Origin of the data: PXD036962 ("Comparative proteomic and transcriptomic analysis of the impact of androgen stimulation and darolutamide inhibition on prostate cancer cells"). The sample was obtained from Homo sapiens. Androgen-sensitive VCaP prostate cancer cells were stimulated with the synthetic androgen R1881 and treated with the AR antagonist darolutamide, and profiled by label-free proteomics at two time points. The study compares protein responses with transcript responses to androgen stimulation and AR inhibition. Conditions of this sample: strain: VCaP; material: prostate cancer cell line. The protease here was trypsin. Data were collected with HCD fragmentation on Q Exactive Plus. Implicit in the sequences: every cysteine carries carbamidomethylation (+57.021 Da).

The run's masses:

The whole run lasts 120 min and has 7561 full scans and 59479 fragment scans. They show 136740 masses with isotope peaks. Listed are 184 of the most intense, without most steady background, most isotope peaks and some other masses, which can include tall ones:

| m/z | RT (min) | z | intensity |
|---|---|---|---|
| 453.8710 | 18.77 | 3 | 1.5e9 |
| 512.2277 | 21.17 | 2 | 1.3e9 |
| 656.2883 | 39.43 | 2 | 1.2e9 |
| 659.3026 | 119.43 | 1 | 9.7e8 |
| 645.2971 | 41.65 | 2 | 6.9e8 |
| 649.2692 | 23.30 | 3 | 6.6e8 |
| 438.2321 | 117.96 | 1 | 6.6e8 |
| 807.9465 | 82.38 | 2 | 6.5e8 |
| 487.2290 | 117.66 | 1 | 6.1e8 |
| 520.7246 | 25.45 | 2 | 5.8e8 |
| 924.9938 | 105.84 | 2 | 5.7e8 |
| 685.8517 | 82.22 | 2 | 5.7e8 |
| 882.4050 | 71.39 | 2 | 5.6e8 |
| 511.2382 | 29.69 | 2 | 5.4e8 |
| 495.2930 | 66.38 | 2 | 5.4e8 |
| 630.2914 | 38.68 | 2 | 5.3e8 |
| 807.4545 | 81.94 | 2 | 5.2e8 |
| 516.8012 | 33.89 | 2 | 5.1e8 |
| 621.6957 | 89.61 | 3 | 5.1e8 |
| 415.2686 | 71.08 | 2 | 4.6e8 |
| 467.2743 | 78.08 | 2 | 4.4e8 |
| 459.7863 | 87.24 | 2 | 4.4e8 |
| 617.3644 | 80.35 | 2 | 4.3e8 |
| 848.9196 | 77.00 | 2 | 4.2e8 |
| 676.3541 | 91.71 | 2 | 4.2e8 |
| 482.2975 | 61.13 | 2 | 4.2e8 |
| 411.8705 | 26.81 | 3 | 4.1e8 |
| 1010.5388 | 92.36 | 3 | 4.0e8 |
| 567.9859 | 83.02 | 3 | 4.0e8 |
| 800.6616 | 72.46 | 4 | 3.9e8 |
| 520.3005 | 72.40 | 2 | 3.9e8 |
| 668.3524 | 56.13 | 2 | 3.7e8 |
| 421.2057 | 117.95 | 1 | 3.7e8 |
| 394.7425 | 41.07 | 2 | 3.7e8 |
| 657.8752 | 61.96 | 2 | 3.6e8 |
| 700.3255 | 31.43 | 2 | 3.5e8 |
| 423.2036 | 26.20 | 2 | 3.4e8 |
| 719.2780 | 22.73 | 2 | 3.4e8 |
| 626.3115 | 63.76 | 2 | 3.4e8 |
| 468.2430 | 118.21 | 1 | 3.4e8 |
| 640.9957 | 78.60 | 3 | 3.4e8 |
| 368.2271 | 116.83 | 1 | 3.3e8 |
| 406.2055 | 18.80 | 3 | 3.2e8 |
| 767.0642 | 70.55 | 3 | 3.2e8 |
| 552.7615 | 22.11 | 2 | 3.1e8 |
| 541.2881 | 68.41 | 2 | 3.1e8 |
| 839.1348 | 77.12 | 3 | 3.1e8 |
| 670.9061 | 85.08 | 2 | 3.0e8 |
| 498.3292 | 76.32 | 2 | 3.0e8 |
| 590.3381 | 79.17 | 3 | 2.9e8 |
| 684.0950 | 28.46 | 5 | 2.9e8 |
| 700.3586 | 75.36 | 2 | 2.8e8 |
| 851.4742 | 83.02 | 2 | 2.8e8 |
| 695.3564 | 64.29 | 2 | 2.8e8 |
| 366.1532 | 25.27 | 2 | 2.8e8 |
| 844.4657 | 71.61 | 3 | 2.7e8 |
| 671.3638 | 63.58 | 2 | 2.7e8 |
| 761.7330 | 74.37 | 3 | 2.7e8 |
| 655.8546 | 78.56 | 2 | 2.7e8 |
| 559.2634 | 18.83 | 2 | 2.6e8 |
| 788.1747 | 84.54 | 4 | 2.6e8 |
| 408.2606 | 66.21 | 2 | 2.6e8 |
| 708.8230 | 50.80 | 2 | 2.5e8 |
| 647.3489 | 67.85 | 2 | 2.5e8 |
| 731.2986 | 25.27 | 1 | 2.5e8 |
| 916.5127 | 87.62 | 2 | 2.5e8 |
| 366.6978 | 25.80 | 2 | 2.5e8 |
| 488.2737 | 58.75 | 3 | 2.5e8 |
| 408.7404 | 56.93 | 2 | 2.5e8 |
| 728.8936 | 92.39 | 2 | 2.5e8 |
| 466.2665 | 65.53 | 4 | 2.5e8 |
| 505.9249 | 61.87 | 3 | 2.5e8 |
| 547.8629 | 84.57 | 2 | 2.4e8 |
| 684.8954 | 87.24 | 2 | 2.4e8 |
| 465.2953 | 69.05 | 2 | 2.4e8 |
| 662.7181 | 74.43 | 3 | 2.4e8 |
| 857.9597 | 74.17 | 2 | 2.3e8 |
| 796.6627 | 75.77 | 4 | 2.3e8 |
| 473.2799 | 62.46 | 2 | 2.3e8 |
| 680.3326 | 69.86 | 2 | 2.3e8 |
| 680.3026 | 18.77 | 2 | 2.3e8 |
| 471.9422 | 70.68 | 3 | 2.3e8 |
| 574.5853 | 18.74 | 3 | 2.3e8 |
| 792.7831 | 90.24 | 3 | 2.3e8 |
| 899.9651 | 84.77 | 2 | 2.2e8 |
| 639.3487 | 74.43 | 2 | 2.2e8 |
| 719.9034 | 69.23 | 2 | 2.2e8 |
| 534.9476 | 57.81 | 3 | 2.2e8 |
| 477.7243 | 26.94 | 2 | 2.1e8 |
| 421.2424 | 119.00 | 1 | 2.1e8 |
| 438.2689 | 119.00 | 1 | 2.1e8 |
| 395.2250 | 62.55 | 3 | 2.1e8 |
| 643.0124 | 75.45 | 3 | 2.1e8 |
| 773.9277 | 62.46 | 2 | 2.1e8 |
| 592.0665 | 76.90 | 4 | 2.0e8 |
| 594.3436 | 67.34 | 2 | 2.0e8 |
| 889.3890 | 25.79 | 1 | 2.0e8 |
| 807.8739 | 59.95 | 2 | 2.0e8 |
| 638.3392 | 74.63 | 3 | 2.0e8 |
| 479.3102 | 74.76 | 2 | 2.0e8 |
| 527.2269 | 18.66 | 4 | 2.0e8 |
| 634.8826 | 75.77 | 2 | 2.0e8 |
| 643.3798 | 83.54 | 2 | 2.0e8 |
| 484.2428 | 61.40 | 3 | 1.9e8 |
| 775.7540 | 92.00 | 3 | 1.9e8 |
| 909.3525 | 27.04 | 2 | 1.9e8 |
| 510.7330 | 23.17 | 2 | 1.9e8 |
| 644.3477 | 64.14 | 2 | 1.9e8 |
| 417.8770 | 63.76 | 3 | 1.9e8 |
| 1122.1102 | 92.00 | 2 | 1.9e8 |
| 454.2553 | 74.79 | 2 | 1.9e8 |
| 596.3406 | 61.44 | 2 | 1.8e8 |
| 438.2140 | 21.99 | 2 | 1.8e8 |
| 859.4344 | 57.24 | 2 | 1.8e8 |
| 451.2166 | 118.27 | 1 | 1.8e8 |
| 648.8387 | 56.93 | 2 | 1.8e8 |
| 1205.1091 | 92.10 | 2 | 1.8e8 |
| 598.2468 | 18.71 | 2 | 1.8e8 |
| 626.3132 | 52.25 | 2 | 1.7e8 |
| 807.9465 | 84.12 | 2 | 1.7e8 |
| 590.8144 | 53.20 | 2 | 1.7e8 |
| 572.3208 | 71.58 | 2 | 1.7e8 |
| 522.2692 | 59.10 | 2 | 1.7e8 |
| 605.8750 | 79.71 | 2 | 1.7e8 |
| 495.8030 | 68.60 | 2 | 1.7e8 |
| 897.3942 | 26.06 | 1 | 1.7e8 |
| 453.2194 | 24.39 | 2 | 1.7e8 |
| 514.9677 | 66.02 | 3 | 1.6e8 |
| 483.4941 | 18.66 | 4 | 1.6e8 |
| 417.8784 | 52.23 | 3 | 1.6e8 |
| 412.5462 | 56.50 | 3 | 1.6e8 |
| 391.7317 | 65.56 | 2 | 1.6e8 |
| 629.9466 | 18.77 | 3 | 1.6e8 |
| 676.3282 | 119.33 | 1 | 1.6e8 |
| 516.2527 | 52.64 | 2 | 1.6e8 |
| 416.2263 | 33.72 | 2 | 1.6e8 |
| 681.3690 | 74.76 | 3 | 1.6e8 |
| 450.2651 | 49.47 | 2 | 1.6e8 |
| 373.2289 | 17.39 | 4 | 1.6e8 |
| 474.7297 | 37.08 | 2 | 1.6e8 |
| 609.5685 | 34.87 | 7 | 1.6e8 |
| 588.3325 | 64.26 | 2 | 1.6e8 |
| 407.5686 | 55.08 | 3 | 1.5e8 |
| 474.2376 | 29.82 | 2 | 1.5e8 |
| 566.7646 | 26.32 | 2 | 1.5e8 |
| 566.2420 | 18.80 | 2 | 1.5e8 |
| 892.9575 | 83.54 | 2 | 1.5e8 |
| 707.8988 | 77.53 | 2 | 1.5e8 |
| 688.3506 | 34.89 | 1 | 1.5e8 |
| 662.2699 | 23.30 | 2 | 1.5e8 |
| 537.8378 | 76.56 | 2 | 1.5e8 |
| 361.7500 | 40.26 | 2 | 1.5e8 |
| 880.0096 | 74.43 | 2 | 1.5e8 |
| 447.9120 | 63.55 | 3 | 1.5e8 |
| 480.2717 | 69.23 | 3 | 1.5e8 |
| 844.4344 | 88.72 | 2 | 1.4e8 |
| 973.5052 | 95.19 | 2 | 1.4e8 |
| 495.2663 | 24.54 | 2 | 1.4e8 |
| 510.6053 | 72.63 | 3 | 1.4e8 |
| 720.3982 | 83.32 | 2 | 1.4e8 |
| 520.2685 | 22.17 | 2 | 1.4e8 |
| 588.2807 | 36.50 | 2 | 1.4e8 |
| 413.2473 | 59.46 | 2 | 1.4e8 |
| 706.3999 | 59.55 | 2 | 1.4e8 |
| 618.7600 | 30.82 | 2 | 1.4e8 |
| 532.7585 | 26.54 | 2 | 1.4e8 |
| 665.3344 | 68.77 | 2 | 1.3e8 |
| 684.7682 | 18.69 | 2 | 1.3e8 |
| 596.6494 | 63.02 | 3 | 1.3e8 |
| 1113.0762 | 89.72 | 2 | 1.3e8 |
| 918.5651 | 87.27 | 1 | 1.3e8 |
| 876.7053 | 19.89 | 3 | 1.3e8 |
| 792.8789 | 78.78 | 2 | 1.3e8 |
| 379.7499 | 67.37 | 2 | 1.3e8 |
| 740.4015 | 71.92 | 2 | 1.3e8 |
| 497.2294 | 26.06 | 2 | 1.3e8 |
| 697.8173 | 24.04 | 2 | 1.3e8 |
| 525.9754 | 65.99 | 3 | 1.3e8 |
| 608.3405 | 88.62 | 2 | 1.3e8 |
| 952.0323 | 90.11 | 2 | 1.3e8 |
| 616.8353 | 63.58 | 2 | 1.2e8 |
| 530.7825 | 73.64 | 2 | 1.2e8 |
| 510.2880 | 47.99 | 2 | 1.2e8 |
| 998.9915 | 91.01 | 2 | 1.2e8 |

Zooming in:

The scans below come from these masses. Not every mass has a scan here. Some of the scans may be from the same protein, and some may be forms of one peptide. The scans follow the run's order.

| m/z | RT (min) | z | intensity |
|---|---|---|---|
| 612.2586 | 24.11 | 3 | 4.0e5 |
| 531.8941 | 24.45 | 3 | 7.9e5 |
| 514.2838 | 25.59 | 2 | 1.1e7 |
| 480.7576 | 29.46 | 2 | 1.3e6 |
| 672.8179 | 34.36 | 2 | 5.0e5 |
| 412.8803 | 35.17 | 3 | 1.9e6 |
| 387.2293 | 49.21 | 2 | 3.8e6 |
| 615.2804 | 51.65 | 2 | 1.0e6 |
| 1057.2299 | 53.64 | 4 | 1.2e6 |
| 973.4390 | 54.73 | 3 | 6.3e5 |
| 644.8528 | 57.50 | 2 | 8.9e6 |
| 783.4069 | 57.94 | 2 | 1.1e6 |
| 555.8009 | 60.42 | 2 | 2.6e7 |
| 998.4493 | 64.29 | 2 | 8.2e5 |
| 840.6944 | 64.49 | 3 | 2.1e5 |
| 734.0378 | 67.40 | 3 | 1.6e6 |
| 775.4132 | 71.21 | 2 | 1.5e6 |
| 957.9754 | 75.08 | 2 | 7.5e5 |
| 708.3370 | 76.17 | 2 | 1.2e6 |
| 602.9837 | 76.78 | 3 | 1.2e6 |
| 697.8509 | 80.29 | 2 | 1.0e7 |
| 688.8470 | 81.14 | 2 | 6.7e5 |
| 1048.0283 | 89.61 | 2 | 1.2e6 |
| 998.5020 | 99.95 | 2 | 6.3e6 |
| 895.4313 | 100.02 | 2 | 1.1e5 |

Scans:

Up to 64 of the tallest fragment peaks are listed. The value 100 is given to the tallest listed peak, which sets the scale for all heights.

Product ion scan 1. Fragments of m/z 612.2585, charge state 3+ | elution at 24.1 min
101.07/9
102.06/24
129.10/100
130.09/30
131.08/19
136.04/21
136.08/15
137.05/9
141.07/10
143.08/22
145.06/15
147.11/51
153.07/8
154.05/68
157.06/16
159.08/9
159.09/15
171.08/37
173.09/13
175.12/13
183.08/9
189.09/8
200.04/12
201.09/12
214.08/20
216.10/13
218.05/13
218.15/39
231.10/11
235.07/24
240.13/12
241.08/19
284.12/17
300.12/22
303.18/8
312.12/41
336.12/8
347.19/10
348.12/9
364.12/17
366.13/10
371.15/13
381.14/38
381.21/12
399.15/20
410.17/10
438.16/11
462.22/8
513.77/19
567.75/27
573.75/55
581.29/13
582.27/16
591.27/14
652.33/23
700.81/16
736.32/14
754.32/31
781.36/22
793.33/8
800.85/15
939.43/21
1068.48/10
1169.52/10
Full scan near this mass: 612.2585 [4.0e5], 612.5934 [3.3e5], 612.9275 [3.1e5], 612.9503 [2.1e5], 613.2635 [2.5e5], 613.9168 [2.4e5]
Candidates: {"SM(ox)EAGSSTEGKYEDEAK": "99%"}
Protein: Solute carrier family 23 member 2 (SLC23A2, Q9UGH3)
Fragment ions: 102.06 = imm. E, 129.10 = y_1-H2O, 130.09 = y_1-NH3, 136.08 = imm. Y, 147.11 = y_1, 171.08 = b_2-CH4SO, 216.10 = int. AGS, 218.15 = y_2, 235.07 = b_2, 300.12 = b_3-CH4SO, 336.12 = a_3, 347.19 = y_3, 348.12 = int. M(ox)EA, 364.12 = b_3, 371.15 = b_4-CH4SO, 462.22 = y_4, 591.27 = y_5, 700.81 = y_13 2+, 736.32 = y_14 2+, 754.32 = y_6, 800.85 = y_15 2+, 939.43 = y_8, 1068.48 = y_9, 1169.52 = y_10

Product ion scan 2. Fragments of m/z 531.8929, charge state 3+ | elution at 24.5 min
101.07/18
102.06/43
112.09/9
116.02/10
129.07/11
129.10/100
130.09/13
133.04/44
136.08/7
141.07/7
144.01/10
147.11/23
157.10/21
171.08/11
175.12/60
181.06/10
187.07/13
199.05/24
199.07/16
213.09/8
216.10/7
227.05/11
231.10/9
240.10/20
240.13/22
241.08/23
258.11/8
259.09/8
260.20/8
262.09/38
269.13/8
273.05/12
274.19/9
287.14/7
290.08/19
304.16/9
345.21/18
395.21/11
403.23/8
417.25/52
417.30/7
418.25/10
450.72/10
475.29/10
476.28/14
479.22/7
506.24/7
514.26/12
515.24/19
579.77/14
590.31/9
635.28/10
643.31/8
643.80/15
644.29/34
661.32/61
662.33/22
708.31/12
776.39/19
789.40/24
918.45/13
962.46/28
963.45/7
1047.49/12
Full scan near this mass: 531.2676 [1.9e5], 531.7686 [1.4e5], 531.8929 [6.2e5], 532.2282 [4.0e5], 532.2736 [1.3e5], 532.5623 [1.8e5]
Candidates: {"CEQEEEKEDLER": "99%"}
Protein: Rab3 GTPase-activating protein catalytic subunit (RAB3GAP1, Q15042)
Fragment ions: 101.07 = imm. Q, 102.06 = imm. E, 112.09 = imm. R-NH3, 133.04 = a_1, 175.12 = y_1, 231.10 = int. EE-CO, 240.10 = int. EQ-H2O, 241.08 = int. EE-H2O, 258.11 = int. EQ, 259.09 = int. EE, 262.09 = a_2, 287.14 = y_2-NH3, 290.08 = b_2, 304.16 = y_2, 395.21 = y_6 2+, 417.25 = y_3, 450.72 = y_7-H2O 2+, 514.26 = y_4-H2O, 515.24 = y_4-NH3, 579.77 = y_9-H2O 2+, 643.31 = y_5-H2O, 643.80 = y_10-H2O 2+, 644.29 = y_5-NH3, 661.32 = y_5, 708.31 = y_11-H2O 2+, 789.40 = y_6, 918.45 = y_7, 1047.49 = y_8

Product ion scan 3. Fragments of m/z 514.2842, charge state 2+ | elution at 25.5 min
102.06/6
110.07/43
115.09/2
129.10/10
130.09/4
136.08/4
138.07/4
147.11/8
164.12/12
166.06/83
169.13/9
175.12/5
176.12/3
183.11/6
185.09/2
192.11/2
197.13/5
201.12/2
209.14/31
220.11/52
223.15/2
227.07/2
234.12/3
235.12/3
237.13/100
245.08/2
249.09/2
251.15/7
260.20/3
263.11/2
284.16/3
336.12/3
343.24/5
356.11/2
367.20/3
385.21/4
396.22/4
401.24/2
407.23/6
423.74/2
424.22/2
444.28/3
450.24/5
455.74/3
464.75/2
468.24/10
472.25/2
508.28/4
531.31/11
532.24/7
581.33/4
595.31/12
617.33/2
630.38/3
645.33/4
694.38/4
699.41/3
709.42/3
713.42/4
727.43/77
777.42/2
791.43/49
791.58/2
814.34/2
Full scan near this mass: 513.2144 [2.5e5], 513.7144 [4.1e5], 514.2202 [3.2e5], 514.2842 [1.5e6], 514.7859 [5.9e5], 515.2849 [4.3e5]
Candidates: {"VHPVSTM(ox)IK": "99%"}
Protein: L-lactate dehydrogenase A chain (LDHA, P00338)
Fragment ions: 110.07 = imm. H, 129.10 = y_1-H2O, 130.09 = y_1-NH3, 147.11 = y_1, 169.13 = int. PV-CO, 197.13 = int. PV, 209.14 = a_2, 235.12 = int. HP, 237.13 = b_2, 249.09 = int. TM(ox), 260.20 = y_2, 284.16 = int. PVS, 336.12 = int. STM(ox), 385.21 = int. PVST, 396.22 = y_7 2+, 407.23 = y_3, 444.28 = y_4-CH4SO, 455.74 = y_8-H2O 2+, 464.75 = y_8 2+, 508.28 = y_4, 531.31 = y_5-CH4SO, 532.24 = int. PVSTM(ox), 595.31 = y_5, 630.38 = y_6-CH4SO, 645.33 = int. PVSTM(ox)I, 694.38 = y_6, 727.43 = y_7-CH4SO, 791.43 = y_7

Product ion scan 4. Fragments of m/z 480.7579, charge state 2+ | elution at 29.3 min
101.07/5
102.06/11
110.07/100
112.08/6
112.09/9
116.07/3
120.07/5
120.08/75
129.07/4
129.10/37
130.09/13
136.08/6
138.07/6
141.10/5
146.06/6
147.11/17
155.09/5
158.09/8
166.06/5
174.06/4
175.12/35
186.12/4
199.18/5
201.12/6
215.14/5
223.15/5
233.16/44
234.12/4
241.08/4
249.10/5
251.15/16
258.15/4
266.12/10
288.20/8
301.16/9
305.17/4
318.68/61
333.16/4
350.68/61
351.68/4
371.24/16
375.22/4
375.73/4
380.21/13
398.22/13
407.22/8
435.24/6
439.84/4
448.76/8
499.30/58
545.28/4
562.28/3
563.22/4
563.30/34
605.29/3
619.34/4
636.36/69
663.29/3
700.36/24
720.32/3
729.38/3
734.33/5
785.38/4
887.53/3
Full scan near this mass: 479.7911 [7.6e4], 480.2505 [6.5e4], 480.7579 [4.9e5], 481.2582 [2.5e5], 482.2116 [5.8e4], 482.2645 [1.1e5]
Candidates: {"FLHQM(ox)IR": "99%"}
Protein: WASH complex subunit 5 (WASHC5, Q12768)
Fragment ions: 101.07 = imm. Q, 110.07 = imm. H, 112.09 = imm. R-NH3, 120.08 = imm. F, 158.09 = y_1-NH3, 175.12 = y_1, 223.15 = int. LH-CO, 233.16 = a_2, 251.15 = int. LH, 266.12 = int. HQ, 288.20 = y_2, 318.68 = y_5-CH4SO 2+, 350.68 = y_5 2+, 371.24 = y_3-CH4SO, 375.22 = y_6-CH4SO 2+, 380.21 = b_3-H2O, 398.22 = b_3, 407.22 = y_6 2+, 435.24 = y_3, 448.76 = precursor-CH4SO 2+, 499.30 = y_4-CH4SO, 563.30 = y_4, 636.36 = y_5-CH4SO, 700.36 = y_5

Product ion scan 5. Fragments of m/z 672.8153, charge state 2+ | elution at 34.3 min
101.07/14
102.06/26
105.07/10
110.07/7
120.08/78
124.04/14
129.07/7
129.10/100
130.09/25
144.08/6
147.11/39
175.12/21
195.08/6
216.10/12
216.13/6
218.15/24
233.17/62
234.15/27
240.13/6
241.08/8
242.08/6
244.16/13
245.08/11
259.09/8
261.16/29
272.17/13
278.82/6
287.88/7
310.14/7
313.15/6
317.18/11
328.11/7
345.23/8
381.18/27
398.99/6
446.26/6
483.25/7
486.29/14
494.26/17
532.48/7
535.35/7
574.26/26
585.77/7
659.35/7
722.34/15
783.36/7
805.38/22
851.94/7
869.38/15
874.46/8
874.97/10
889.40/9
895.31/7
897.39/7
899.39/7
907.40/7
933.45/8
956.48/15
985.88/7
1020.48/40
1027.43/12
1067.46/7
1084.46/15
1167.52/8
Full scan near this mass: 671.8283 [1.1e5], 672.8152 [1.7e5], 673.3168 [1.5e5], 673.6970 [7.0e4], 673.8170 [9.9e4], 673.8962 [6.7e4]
Candidates: {"IFSQM(ox)NNIM(ox)SK": "99%"}
Protein: Dual E2 ubiquitin-conjugating enzyme/E3 ubiquitin-protein ligase BIRC6 (BIRC6, Q9NR09)
Fragment ions: 101.07 = imm. Q, 120.08 = imm. F, 129.10 = y_1-H2O, 130.09 = y_1-NH3, 147.11 = y_1, 216.13 = y_2-H2O, 233.17 = a_2, 234.15 = y_2, 261.16 = b_2, 317.18 = y_3-CH4SO, 381.18 = y_3, 494.26 = y_4, 722.34 = y_6, 805.38 = y_7-CH4SO, 869.38 = y_7, 1067.46 = y_9-NH3, 1084.46 = y_9

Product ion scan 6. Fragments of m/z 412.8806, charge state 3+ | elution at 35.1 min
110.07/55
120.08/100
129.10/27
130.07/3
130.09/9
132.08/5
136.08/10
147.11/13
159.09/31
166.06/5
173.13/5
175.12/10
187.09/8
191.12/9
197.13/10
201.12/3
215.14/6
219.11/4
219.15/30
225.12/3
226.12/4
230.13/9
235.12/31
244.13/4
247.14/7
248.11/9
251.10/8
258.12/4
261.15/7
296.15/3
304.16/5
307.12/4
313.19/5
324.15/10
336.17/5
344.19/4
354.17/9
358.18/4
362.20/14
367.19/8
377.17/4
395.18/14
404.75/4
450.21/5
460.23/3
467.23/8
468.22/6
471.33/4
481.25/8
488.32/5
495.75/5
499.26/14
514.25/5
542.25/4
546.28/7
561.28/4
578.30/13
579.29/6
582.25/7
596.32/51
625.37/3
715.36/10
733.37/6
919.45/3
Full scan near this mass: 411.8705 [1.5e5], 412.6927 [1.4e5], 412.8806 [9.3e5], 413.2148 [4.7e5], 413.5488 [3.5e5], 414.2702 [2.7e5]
Candidates: {"VFAWHPHTNK": "99%"}
Protein: Aladin (AAAS, Q9NRG9)
Fragment ions: 110.07 = imm. H, 120.08 = imm. F, 129.10 = y_1-H2O, 130.09 = y_1-NH3, 147.11 = y_1, 159.09 = imm. W, 191.12 = int. FA-CO, 219.11 = int. FA, 219.15 = a_2, 230.13 = int. AW-CO, 235.12 = int. HP, 244.13 = y_2-NH3, 247.14 = b_2, 258.12 = int. AW, 261.15 = y_2, 296.15 = int. WH-CO, 324.15 = int. WH, 336.17 = int. PHT, 344.19 = y_3-H2O, 358.18 = y_6-H2O 2+, 362.20 = y_3, 367.19 = y_6 2+, 395.18 = int. AWH, 450.21 = int. PHTN, 460.23 = y_7 2+, 481.25 = y_4-H2O, 495.75 = y_8 2+, 499.26 = y_4, 542.25 = int. FAWH, 578.30 = y_5-H2O, 579.29 = y_5-NH3, 596.32 = y_5, 715.36 = y_6-H2O, 733.37 = y_6, 919.45 = y_7

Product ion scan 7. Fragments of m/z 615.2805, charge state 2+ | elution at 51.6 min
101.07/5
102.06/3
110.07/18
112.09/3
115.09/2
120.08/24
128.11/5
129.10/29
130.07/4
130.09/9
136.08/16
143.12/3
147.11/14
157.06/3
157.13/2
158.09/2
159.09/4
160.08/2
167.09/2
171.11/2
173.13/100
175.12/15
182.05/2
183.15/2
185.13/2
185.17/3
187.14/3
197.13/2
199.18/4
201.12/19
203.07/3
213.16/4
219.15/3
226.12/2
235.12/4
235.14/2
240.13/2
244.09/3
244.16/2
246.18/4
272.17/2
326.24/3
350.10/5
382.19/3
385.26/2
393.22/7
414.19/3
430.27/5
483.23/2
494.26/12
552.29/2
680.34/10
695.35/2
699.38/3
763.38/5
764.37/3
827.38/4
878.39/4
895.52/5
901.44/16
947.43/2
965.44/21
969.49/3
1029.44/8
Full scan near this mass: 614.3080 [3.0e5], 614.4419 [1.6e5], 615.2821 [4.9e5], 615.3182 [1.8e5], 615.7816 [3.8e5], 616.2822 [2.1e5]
Candidates: {"SISDM(ox)WTM(ox)VK": "99%"}
Protein: Nuclear pore complex protein Nup93 (NUP93, Q8N1F7)
Fragment ions: 129.10 = y_1-H2O, 130.09 = y_1-NH3, 147.11 = y_1, 159.09 = imm. W, 173.13 = a_2, 201.12 = b_2, 203.07 = int. SD, 246.18 = y_2, 350.10 = int. SDM(ox), 382.19 = y_6-CH4SO 2+, 393.22 = y_3, 414.19 = y_6 2+, 430.27 = y_4-CH4SO, 494.26 = y_4, 680.34 = y_5, 763.38 = y_6-CH4SO, 827.38 = y_6, 965.44 = y_8-CH4SO, 1029.44 = y_8

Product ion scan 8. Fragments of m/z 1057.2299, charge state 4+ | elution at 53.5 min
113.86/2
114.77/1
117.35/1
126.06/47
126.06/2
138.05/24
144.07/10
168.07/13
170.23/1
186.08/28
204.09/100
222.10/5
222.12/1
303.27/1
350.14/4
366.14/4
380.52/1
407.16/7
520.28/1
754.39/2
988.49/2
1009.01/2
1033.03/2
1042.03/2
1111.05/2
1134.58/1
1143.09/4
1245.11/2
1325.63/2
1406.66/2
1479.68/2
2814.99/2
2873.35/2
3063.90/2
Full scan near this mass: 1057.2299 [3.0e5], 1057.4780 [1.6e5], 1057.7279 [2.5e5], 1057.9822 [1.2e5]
Candidates: unknown

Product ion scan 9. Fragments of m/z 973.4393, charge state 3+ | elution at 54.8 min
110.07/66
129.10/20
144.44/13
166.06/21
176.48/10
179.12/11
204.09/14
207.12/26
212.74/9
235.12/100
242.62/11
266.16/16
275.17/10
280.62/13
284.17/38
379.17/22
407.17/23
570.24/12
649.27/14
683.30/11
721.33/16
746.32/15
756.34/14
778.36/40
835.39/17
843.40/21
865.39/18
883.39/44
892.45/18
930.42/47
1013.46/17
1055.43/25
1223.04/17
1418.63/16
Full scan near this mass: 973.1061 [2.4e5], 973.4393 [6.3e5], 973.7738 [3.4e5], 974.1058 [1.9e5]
Candidates: {"GDPHYSFNHPFSINNLM(ox)SSSEQQHK with an M+1 precursor": "90%"}
Protein: Hepatocyte nuclear factor 3-alpha (FOXA1, P55317)
Fragment ions: 110.07 = imm. H, 129.10 = y_1-H2O, 204.09 = b_4 2+, 266.16 = y_2-H2O, 284.17 = y_2, 379.17 = a_4, 407.17 = b_4, 746.32 = int. PHYSFN, 843.40 = y_7, 930.42 = y_8, 1013.46 = y_9-CH4SO, 1055.43 = b_9, 1418.63 = y_12

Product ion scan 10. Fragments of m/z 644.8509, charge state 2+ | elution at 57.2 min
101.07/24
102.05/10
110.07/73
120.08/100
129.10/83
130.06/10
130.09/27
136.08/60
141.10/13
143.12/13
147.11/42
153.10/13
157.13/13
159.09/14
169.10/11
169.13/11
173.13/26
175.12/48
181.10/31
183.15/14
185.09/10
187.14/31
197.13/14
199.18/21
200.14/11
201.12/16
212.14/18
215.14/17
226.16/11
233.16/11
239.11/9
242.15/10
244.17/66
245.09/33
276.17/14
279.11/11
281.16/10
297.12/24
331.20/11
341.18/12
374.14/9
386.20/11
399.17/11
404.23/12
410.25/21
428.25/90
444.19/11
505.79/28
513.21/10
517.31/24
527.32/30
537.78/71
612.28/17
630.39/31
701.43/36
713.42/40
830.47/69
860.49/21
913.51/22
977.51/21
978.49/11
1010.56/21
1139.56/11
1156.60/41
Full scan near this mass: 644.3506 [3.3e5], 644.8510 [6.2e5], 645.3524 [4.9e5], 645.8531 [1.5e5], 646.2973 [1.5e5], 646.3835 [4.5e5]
Candidates: {"LTPM(ox)EALLQTR": "99%"}
Protein: Dual E2 ubiquitin-conjugating enzyme/E3 ubiquitin-protein ligase BIRC6 (BIRC6, Q9NR09)
Fragment ions: 101.07 = imm. Q, 102.05 = imm. E, 175.12 = y_1, 187.14 = a_2, 197.13 = b_2-H2O, 215.14 = b_2, 276.17 = y_2, 374.14 = int. PM(ox)E, 404.23 = y_3, 505.79 = y_9-CH4SO 2+, 517.31 = y_4, 537.78 = y_9 2+, 630.39 = y_5, 701.43 = y_6, 830.47 = y_7, 913.51 = y_8-CH4SO, 977.51 = y_8, 1010.56 = y_9-CH4SO

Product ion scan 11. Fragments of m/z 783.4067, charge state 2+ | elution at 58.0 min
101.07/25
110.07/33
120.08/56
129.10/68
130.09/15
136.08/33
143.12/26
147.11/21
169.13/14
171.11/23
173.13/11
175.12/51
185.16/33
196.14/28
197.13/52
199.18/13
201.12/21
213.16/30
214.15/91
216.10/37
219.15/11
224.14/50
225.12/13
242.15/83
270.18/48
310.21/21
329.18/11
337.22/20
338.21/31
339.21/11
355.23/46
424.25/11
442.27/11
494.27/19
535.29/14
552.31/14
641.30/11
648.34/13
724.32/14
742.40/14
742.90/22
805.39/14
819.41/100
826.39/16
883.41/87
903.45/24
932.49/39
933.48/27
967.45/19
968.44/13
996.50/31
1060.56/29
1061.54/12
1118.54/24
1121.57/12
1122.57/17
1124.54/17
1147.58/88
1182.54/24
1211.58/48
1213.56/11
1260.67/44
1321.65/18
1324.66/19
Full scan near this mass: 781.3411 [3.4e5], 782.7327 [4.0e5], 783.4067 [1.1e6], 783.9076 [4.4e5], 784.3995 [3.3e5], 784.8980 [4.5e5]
Candidates: {"QLISQIGNAM(ox)GYVR": "99%"}
Protein: WASH complex subunit 4 (WASHC4, Q2M389)
Fragment ions: 101.07 = a_1, 136.08 = imm. Y, 175.12 = y_1, 214.15 = a_2, 224.14 = b_2-H2O, 225.12 = b_2-NH3, 242.15 = b_2, 329.18 = int. ISQ, 337.22 = b_3-H2O, 338.21 = b_3-NH3, 355.23 = b_3, 424.25 = b_4-H2O, 442.27 = b_4, 494.27 = y_4, 552.31 = b_5-H2O, 641.30 = y_5, 648.34 = y_6-CH4SO, 819.41 = y_8-CH4SO, 826.39 = y_7, 883.41 = y_8, 932.49 = y_9-CH4SO, 996.50 = y_9, 1060.56 = y_10-CH4SO, 1124.54 = y_10, 1147.58 = y_11-CH4SO, 1211.58 = y_11, 1260.67 = y_12-CH4SO, 1324.66 = y_12

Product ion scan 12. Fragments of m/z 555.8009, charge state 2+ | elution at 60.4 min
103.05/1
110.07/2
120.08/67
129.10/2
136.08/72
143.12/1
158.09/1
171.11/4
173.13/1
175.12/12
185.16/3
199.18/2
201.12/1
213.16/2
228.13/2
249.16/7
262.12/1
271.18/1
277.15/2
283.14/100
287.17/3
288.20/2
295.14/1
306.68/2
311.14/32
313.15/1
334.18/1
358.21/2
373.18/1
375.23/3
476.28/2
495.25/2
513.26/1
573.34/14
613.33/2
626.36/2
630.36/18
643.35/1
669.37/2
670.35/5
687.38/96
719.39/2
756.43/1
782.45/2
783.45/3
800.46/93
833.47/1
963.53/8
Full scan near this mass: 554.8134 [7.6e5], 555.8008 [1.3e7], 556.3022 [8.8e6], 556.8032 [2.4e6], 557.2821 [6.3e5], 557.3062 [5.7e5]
Candidates: {"FYLGGPTSIR": "99%"}
Protein: Sorting and assembly machinery component 50 homolog (SAMM50, Q9Y512)
Fragment ions: 120.08 = imm. F, 136.08 = imm. Y, 143.12 = int. LG-CO, 158.09 = y_1-NH3, 171.11 = int. LG, 173.13 = int. SI-CO, 175.12 = y_1, 201.12 = int. SI, 228.13 = int. LGG, 249.16 = int. YL-CO, 271.18 = y_2-NH3, 277.15 = int. YL, 283.14 = a_2, 287.17 = y_5 2+, 288.20 = y_2, 306.68 = y_6-H2O 2+, 311.14 = b_2, 313.15 = int. GGPT, 334.18 = int. YLG, 358.21 = y_3-NH3, 375.23 = y_3, 476.28 = y_4, 573.34 = y_5, 613.33 = y_6-NH3, 630.36 = y_6, 669.37 = y_7-H2O, 670.35 = y_7-NH3, 687.38 = y_7, 782.45 = y_8-H2O, 800.46 = y_8, 963.53 = y_9

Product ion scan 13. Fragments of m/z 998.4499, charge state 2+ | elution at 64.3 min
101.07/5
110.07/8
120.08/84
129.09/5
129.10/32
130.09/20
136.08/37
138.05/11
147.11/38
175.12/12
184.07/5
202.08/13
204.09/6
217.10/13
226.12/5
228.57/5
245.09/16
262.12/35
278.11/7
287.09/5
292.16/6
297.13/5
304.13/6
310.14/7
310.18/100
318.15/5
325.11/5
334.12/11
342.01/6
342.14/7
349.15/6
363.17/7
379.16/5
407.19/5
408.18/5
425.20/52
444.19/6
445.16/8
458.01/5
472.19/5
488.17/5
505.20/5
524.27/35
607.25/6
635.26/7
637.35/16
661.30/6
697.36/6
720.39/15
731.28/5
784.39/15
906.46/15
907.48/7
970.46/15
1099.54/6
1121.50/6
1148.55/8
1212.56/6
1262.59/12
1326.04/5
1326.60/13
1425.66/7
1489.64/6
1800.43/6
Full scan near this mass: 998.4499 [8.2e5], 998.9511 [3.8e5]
Candidates: {"FNSGTYNNQWM(ox)IVDYK": "99%"}
Protein: Putative phospholipase B-like 2 (PLBD2, Q8NHP8)
Fragment ions: 101.07 = imm. Q, 120.08 = imm. F, 129.10 = y_1-H2O, 130.09 = y_1-NH3, 136.08 = imm. Y, 147.11 = y_1, 184.07 = int. NS-H2O, 202.08 = int. NS, 245.09 = b_2-NH3, 262.12 = b_2, 278.11 = int. YN, 292.16 = y_2-H2O, 310.18 = y_2, 334.12 = int. WM(ox), 349.15 = b_3, 379.16 = int. TYN, 407.19 = y_3-H2O, 408.18 = y_3-NH3, 425.20 = y_3, 524.27 = y_4, 637.35 = y_5, 720.39 = y_6-CH4SO, 784.39 = y_6, 970.46 = y_7, 1212.56 = y_9, 1326.60 = y_10

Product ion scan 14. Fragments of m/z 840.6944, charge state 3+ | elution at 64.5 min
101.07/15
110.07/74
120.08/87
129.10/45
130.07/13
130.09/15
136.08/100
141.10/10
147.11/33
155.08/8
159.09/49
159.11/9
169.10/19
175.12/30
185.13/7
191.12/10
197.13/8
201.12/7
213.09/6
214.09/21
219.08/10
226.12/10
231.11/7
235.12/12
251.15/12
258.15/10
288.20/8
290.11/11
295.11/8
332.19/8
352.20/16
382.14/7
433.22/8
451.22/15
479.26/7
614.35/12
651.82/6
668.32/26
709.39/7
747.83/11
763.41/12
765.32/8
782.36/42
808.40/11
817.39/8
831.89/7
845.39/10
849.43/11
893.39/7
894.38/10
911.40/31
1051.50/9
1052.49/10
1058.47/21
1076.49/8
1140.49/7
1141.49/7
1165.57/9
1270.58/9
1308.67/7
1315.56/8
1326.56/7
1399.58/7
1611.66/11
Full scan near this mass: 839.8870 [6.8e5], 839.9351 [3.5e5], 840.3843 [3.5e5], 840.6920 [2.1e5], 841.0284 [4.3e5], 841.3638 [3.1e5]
Candidates: {"GSYWTLHPDSGNM(ox)FENGCYLR": "90%"}
Protein: Hepatocyte nuclear factor 3-alpha (FOXA1, P55317)
Fragment ions: 110.07 = imm. H, 120.08 = imm. F, 136.08 = imm. Y, 159.09 = imm. W, 175.12 = y_1, 213.09 = int. PD, 235.12 = int. HP, 251.15 = int. LH, 288.20 = y_2, 290.11 = b_3-H2O, 295.11 = int. M(ox)F, 352.20 = int. TLH, 668.32 = y_5, 782.36 = y_6, 845.39 = b_7, 893.39 = y_7-H2O, 894.38 = y_7-NH3, 911.40 = y_7, 1058.47 = y_8, 1315.56 = b_12

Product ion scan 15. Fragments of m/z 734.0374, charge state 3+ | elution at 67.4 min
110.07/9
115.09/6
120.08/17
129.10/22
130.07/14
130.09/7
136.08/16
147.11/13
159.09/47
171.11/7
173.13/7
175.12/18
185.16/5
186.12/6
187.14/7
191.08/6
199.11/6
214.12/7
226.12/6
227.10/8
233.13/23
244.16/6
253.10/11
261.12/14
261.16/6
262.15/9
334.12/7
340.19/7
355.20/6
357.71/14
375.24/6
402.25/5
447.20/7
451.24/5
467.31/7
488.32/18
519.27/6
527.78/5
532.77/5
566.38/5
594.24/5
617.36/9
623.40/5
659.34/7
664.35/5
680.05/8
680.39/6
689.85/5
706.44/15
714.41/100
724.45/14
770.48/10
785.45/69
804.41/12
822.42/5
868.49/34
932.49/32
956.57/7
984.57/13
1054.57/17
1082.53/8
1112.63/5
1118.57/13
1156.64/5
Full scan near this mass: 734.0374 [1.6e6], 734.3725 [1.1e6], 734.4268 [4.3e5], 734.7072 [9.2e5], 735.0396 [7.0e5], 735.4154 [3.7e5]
Candidates: {"RKS(ph)LVGTPYWM(ox)APELISR": "35%", "none of these": "65%"}
Protein: Serine/threonine-protein kinase PAK 4 (PAK4, O96013), if the peptide is right
Fragment ions: 136.08 = imm. Y, 159.09 = imm. W, 171.11 = int. TP-CO, 175.12 = y_1, 199.11 = int. TP, 227.10 = int. PE, 233.13 = int. PY-CO, 261.12 = int. PY, 262.15 = y_2, 334.12 = int. WM(ox), 340.19 = int. PEL, 357.71 = y_6 2+, 375.24 = y_3, 447.20 = int. PYW, 451.24 = b_8-H2O 2+, 467.31 = b_4-H3PO4, 488.32 = y_4, 532.77 = b_9-H2O 2+, 566.38 = b_5-H3PO4, 594.24 = int. PYWM(ox), 617.36 = y_5, 623.40 = b_6-H3PO4, 659.34 = b_11-H3PO4 2+, 664.35 = b_5, 689.85 = y_11 2+, 714.41 = y_6, 724.45 = b_7-H3PO4, 785.45 = y_7, 804.41 = b_7-H2O, 822.42 = b_7, 868.49 = y_8-CH4SO, 932.49 = y_8, 984.57 = b_9-H3PO4, 1054.57 = y_9-CH4SO, 1118.57 = y_9

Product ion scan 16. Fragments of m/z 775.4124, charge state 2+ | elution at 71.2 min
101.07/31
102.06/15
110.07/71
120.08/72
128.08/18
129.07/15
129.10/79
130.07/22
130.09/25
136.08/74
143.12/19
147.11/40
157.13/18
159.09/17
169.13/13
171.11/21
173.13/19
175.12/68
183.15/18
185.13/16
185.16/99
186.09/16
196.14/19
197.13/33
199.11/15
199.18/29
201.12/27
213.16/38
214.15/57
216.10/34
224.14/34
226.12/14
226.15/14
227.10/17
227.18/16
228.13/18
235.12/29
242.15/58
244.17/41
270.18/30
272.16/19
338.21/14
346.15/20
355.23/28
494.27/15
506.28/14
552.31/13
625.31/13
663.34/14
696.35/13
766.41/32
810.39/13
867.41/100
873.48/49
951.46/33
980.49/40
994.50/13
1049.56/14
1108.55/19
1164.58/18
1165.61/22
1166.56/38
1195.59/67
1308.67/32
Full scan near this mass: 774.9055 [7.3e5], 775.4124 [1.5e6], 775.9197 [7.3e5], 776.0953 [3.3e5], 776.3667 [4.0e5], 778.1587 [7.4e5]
Against scan 11, this peptide measures about 15.99 Da lighter. Recurring here: that scan's b_2, b_3, y_1 and y_4. Moved by the same mass: scan 11's y_5 to 625.31, y_7 to 810.39, y_8 to 867.41, y_9 to 980.49, y_10 to 1108.55.
Candidates: {"QLISQIGNAMGYVR": "99%"}
Protein: WASH complex subunit 4 (WASHC4, Q2M389)
Fragment ions: 101.07 = a_1, 136.08 = imm. Y, 175.12 = y_1, 214.15 = a_2, 224.14 = b_2-H2O, 242.15 = b_2, 338.21 = b_3-NH3, 355.23 = b_3, 494.27 = y_4, 552.31 = b_5-H2O, 625.31 = y_5, 696.35 = y_6, 766.41 = precursor-H2O 2+, 810.39 = y_7, 867.41 = y_8, 980.49 = y_9, 1108.55 = y_10, 1195.59 = y_11, 1308.67 = y_12

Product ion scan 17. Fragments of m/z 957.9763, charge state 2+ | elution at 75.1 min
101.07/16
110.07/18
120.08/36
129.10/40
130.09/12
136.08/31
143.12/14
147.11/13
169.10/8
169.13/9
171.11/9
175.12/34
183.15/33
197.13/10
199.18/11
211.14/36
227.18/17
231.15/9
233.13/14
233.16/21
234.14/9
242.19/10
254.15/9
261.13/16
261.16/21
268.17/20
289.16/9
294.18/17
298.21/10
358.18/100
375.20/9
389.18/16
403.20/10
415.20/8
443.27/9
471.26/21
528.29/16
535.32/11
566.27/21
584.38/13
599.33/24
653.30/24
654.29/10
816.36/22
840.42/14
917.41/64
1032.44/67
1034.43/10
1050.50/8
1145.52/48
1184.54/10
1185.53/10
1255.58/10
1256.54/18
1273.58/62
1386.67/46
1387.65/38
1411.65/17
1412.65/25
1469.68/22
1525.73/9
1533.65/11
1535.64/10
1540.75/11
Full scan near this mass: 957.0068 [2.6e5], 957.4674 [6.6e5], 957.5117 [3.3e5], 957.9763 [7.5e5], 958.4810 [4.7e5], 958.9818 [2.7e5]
Candidates: {"GLPLM(ox)IQIDTYSYNNR with an M+1 precursor": "99%"}
Protein: Grainyhead-like protein 2 homolog (GRHL2, Q6ISB3)
Fragment ions: 101.07 = imm. Q, 136.08 = imm. Y, 143.12 = a_2, 171.11 = b_2, 175.12 = y_1, 268.17 = b_3, 289.16 = y_2, 358.18 = int. PLM(ox), 389.18 = int. M(ox)IQ, 403.20 = y_3, 471.26 = int. LPLM(ox), 528.29 = b_5, 566.27 = y_4, 599.33 = int. PLM(ox)IQ, 653.30 = y_5, 816.36 = y_6, 917.41 = y_7, 1032.44 = y_8, 1145.52 = y_9, 1255.58 = y_10-H2O, 1256.54 = y_10-NH3, 1273.58 = y_10, 1386.67 = y_11

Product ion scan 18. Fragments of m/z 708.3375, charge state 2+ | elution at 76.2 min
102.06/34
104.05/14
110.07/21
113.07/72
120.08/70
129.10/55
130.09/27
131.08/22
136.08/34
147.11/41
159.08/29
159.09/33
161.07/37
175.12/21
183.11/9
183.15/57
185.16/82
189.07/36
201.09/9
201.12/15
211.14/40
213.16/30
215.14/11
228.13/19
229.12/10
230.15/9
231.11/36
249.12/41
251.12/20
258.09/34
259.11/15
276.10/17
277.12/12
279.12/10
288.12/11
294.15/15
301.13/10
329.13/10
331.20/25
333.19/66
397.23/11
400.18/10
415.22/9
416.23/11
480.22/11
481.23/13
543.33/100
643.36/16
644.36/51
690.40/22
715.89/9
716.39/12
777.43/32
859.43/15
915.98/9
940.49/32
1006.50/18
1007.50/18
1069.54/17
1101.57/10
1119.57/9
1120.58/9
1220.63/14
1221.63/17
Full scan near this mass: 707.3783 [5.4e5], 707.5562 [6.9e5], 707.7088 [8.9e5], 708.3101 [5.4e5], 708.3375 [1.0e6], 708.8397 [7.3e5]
Candidates: {"GMSAEYSFPIWK": "99%"}
Protein: Sorting and assembly machinery component 50 homolog (SAMM50, Q9Y512)
Fragment ions: 102.06 = imm. E, 104.05 = imm. M, 120.08 = imm. F, 129.10 = y_1-H2O, 130.09 = y_1-NH3, 136.08 = imm. Y, 147.11 = y_1, 159.09 = imm. W, 161.07 = a_2, 189.07 = b_2, 258.09 = b_3-H2O, 276.10 = b_3, 288.12 = int. SAE, 329.13 = b_4-H2O, 333.19 = y_2, 397.23 = int. PIW, 543.33 = y_4, 690.40 = y_5, 777.43 = y_6, 940.49 = y_7, 1069.54 = y_8

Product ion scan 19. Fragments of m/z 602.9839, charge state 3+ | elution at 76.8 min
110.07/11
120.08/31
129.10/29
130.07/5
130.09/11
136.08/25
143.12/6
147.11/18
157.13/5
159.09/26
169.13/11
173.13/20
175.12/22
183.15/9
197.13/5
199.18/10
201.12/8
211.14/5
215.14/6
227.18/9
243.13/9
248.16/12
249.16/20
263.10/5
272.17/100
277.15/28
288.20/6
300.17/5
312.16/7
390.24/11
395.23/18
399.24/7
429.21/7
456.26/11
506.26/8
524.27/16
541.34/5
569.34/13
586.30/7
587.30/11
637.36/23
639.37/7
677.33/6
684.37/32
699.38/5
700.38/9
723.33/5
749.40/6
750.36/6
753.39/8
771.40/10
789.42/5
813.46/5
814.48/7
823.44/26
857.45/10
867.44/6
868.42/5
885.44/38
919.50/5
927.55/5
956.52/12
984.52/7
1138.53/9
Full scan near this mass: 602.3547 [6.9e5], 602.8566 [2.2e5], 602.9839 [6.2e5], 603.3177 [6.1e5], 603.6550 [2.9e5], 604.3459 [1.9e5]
Candidates: {"RIEGLDSNVWIEFTK": "99%"}
Protein: Kynurenine--oxoglutarate transaminase 3 (KYAT3, Q6YP21)
Fragment ions: 120.08 = imm. F, 129.10 = y_1-H2O, 130.09 = y_1-NH3, 147.11 = y_1, 159.09 = imm. W, 248.16 = y_2, 395.23 = y_3, 399.24 = b_3, 429.21 = int. WIE, 456.26 = b_4, 506.26 = y_4-H2O, 524.27 = y_4, 541.34 = a_5, 569.34 = b_5, 637.36 = y_5, 684.37 = b_6, 753.39 = b_7-H2O, 771.40 = b_7, 823.44 = y_6, 857.45 = a_8, 868.42 = b_8-NH3, 885.44 = b_8

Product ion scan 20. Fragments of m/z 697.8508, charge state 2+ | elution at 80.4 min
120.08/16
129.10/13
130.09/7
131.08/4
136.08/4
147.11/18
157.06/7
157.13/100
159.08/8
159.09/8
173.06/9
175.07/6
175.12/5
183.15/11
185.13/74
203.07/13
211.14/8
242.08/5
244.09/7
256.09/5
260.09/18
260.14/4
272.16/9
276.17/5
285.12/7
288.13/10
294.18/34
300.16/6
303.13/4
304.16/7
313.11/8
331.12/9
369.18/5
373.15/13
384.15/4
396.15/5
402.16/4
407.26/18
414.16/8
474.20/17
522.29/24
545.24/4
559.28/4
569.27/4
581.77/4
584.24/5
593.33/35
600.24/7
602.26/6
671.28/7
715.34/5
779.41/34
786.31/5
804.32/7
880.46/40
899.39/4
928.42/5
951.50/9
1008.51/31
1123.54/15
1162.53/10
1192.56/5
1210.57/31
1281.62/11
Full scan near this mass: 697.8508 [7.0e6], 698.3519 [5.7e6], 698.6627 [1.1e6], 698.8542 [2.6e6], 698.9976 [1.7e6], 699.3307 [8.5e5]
Candidates: {"LASDGATWADIFK": "99%"}
Protein: Putative phospholipase B-like 2 (PLBD2, Q8NHP8)
Fragment ions: 120.08 = imm. F, 129.10 = y_1-H2O, 130.09 = y_1-NH3, 131.08 = int. AS-CO, 147.11 = y_1, 157.13 = a_2, 159.08 = int. AS, 159.09 = imm. W, 173.06 = int. DG, 175.07 = int. SD-CO, 185.13 = b_2, 203.07 = int. SD, 242.08 = int. SDG-H2O, 244.09 = int. DGA, 260.09 = int. SDG, 260.14 = int. TW-CO, 272.16 = b_3, 276.17 = y_2-H2O, 288.13 = int. TW, 294.18 = y_2, 300.16 = int. ADI, 331.12 = int. ASDG, 369.18 = b_4-H2O, 373.15 = int. WAD, 407.26 = y_3, 474.20 = int. TWAD, 522.29 = y_4, 593.33 = y_5, 779.41 = y_6, 880.46 = y_7, 951.50 = y_8, 1008.51 = y_9, 1123.54 = y_10, 1192.56 = y_11-H2O, 1210.57 = y_11, 1281.62 = y_12

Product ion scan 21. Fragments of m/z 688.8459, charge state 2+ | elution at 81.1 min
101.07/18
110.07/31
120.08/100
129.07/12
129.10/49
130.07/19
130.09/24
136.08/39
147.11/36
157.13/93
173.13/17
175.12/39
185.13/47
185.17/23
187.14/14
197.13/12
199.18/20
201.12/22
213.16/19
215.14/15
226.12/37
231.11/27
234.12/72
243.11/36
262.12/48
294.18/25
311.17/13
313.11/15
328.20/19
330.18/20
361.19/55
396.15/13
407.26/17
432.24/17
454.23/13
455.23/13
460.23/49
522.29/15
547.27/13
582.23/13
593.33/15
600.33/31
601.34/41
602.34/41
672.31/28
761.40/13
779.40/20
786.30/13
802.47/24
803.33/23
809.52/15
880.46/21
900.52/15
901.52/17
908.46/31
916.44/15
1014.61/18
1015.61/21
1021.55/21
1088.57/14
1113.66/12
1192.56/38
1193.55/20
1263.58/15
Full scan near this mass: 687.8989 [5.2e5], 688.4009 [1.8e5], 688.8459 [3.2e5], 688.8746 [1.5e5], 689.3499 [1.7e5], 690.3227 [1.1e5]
Against scan 20, the neutral mass is about 18.01 Da lighter. The peaks in common include scan 20's b_2, y_1, y_2, y_3, y_4, y_5, y_6 and y_7. Shifted by that mass: scan 20's y_11 to 1192.56.
Candidates: {"LASD(-h2o)GATWADIFK": "65%", "LAS(-h2o)DGATWADIFK": "20%", "none of these": "15%"}
These differ only in where the modification sits.
Protein: Putative phospholipase B-like 2 (PLBD2, Q8NHP8)
Fragment ions for the first candidate: 120.08 = imm. F, 129.10 = y_1-H2O, 130.09 = y_1-NH3, 147.11 = y_1, 157.13 = a_2, 185.13 = b_2, 294.18 = y_2, 313.11 = int. ASD(-h2o)G, 407.26 = y_3, 522.29 = y_4, 593.33 = y_5, 761.40 = y_6-H2O, 779.40 = y_6, 880.46 = y_7, 1192.56 = y_11

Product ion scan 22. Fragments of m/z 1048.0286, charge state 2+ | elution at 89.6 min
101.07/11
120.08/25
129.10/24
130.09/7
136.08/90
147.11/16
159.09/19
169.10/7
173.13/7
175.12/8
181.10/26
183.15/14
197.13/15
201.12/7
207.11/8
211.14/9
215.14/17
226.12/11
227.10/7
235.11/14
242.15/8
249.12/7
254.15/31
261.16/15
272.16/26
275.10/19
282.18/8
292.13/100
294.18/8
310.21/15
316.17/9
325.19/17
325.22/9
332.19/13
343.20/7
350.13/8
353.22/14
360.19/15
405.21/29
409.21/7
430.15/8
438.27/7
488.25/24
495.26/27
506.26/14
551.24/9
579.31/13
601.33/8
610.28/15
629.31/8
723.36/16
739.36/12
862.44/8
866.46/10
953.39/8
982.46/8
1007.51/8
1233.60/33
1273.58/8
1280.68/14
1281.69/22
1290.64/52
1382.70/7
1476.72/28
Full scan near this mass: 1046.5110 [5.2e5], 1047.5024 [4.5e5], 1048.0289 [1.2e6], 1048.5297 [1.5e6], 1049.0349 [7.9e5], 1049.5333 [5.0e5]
Candidates: {"YQLTLWGPEGNILDYANK": "99%"}
Protein: Alpha-N-acetylglucosaminidase (NAGLU, P54802)
Fragment ions: 101.07 = imm. Q, 129.10 = y_1-H2O, 130.09 = y_1-NH3, 136.08 = imm. Y, 147.11 = y_1, 159.09 = imm. W, 197.13 = int. LT-H2O, 215.14 = int. LT, 227.10 = int. PE, 242.15 = int. QL, 261.16 = y_2, 275.10 = b_2-NH3, 292.13 = b_2, 325.19 = int. QLT-H2O, 332.19 = y_3, 343.20 = int. QLT, 405.21 = b_3, 488.25 = b_4-H2O, 495.26 = y_4, 506.26 = b_4, 601.33 = b_5-H2O, 610.28 = y_5, 723.36 = y_6, 862.44 = b_7, 1007.51 = y_9, 1233.60 = y_11, 1290.64 = y_12, 1476.72 = y_13
Probable co-eluting peptide: YADDTFTPAFVSTVGIDFK (2+, m/z 1047.51): 235.11 = b_2, 294.18 = y_2, 350.13 = b_3, 409.21 = y_3, 579.31 = y_5, 866.46 = y_8, 1280.68 = y_12

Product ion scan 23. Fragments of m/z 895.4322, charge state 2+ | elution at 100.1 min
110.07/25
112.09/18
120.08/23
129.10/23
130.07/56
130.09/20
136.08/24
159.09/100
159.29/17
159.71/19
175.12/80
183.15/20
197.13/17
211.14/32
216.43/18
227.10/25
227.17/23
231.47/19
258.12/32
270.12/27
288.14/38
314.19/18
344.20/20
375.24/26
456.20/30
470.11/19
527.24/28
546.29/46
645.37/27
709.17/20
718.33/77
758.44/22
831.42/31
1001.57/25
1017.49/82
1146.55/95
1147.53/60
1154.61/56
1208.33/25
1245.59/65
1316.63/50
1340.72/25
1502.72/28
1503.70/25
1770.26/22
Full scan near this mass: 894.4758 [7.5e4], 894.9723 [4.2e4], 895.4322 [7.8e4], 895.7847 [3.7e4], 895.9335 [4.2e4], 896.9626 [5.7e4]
Candidates: {"WTWAVEWLGDELER": "99%"}
Protein: Ubiquitin carboxyl-terminal hydrolase 9X (USP9X, Q93008) (or a close relative)
Fragment ions: 112.09 = imm. R-NH3, 159.09 = imm. W, 175.12 = y_1, 258.12 = int. WA, 270.12 = b_2-H2O, 288.14 = b_2, 456.20 = b_3-H2O, 527.24 = b_4-H2O, 546.29 = y_4, 718.33 = y_6, 831.42 = y_7, 1017.49 = y_8, 1146.55 = y_9, 1245.59 = y_10, 1316.63 = y_11, 1502.72 = y_12

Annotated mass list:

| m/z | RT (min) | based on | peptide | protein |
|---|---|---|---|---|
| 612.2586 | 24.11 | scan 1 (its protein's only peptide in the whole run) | SM(ox)EAGSSTEGKYEDEAK | SLC23A2 (rests on one peptide) |
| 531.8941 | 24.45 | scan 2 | CEQEEEKEDLER | RAB3GAP1 |
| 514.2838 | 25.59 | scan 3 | VHPVSTM(ox)IK | LDHA |
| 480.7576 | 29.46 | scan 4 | FLHQM(ox)IR | WASHC5 |
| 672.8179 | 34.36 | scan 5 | IFSQM(ox)NNIM(ox)SK | BIRC6 |
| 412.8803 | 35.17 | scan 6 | VFAWHPHTNK | AAAS |
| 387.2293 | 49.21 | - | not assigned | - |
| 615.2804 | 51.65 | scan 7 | SISDM(ox)WTM(ox)VK | NUP93 |
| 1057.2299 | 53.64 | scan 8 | not assigned | - |
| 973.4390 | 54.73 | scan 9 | GDPHYSFNHPFSINNLM(ox)SSSEQQHK with an M+1 precursor | FOXA1 |
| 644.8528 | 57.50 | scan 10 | LTPM(ox)EALLQTR | BIRC6 |
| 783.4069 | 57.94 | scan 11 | QLISQIGNAM(ox)GYVR | WASHC4 |
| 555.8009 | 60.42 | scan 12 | FYLGGPTSIR | SAMM50 |
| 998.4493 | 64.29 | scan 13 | FNSGTYNNQWM(ox)IVDYK | PLBD2 |
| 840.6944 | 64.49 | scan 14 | GSYWTLHPDSGNM(ox)FENGCYLR | FOXA1 |
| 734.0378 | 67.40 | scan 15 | RKS(ph)LVGTPYWM(ox)APELISR (only a guess) | PAK4, if the peptide is right |
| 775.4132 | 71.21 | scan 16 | QLISQIGNAMGYVR | WASHC4 |
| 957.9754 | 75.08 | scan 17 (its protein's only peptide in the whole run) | GLPLM(ox)IQIDTYSYNNR with an M+1 precursor | GRHL2 (rests on one peptide) |
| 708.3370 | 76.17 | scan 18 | GMSAEYSFPIWK | SAMM50 |
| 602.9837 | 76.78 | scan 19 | RIEGLDSNVWIEFTK | KYAT3 |
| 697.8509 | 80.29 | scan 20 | LASDGATWADIFK | PLBD2 |
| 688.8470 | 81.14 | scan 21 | LASD(-h2o)GATWADIFK (site uncertain) | PLBD2 |
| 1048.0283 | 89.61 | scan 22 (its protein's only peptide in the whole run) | YQLTLWGPEGNILDYANK | NAGLU (rests on one peptide) |
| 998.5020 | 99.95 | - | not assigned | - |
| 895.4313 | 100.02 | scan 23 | WTWAVEWLGDELER | USP9X (or a close relative) |

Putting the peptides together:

- Scans 5 and 10: 2 peptides of Dual E2 ubiquitin-conjugating enzyme/E3 ubiquitin-protein ligase BIRC6 (BIRC6, Q9NR09). These scans cover residues 645-655 and 1485-1495 of its 4857 residues.
- Scans 9 and 14: 2 peptides of Hepatocyte nuclear factor 3-alpha (FOXA1, P55317). These scans cover residues 241-261 and 390-414 of its 472 residues.
- Scans 12 and 18: 2 peptides of Sorting and assembly machinery component 50 homolog (SAMM50, Q9Y512). These scans cover residues 210-221 and 337-346 of its 469 residues.
- Scans 13, 20 and 21: 2 peptides of Putative phospholipase B-like 2 (PLBD2, Q8NHP8). These scans cover residues 355-367 and 369-384 of its 589 residues.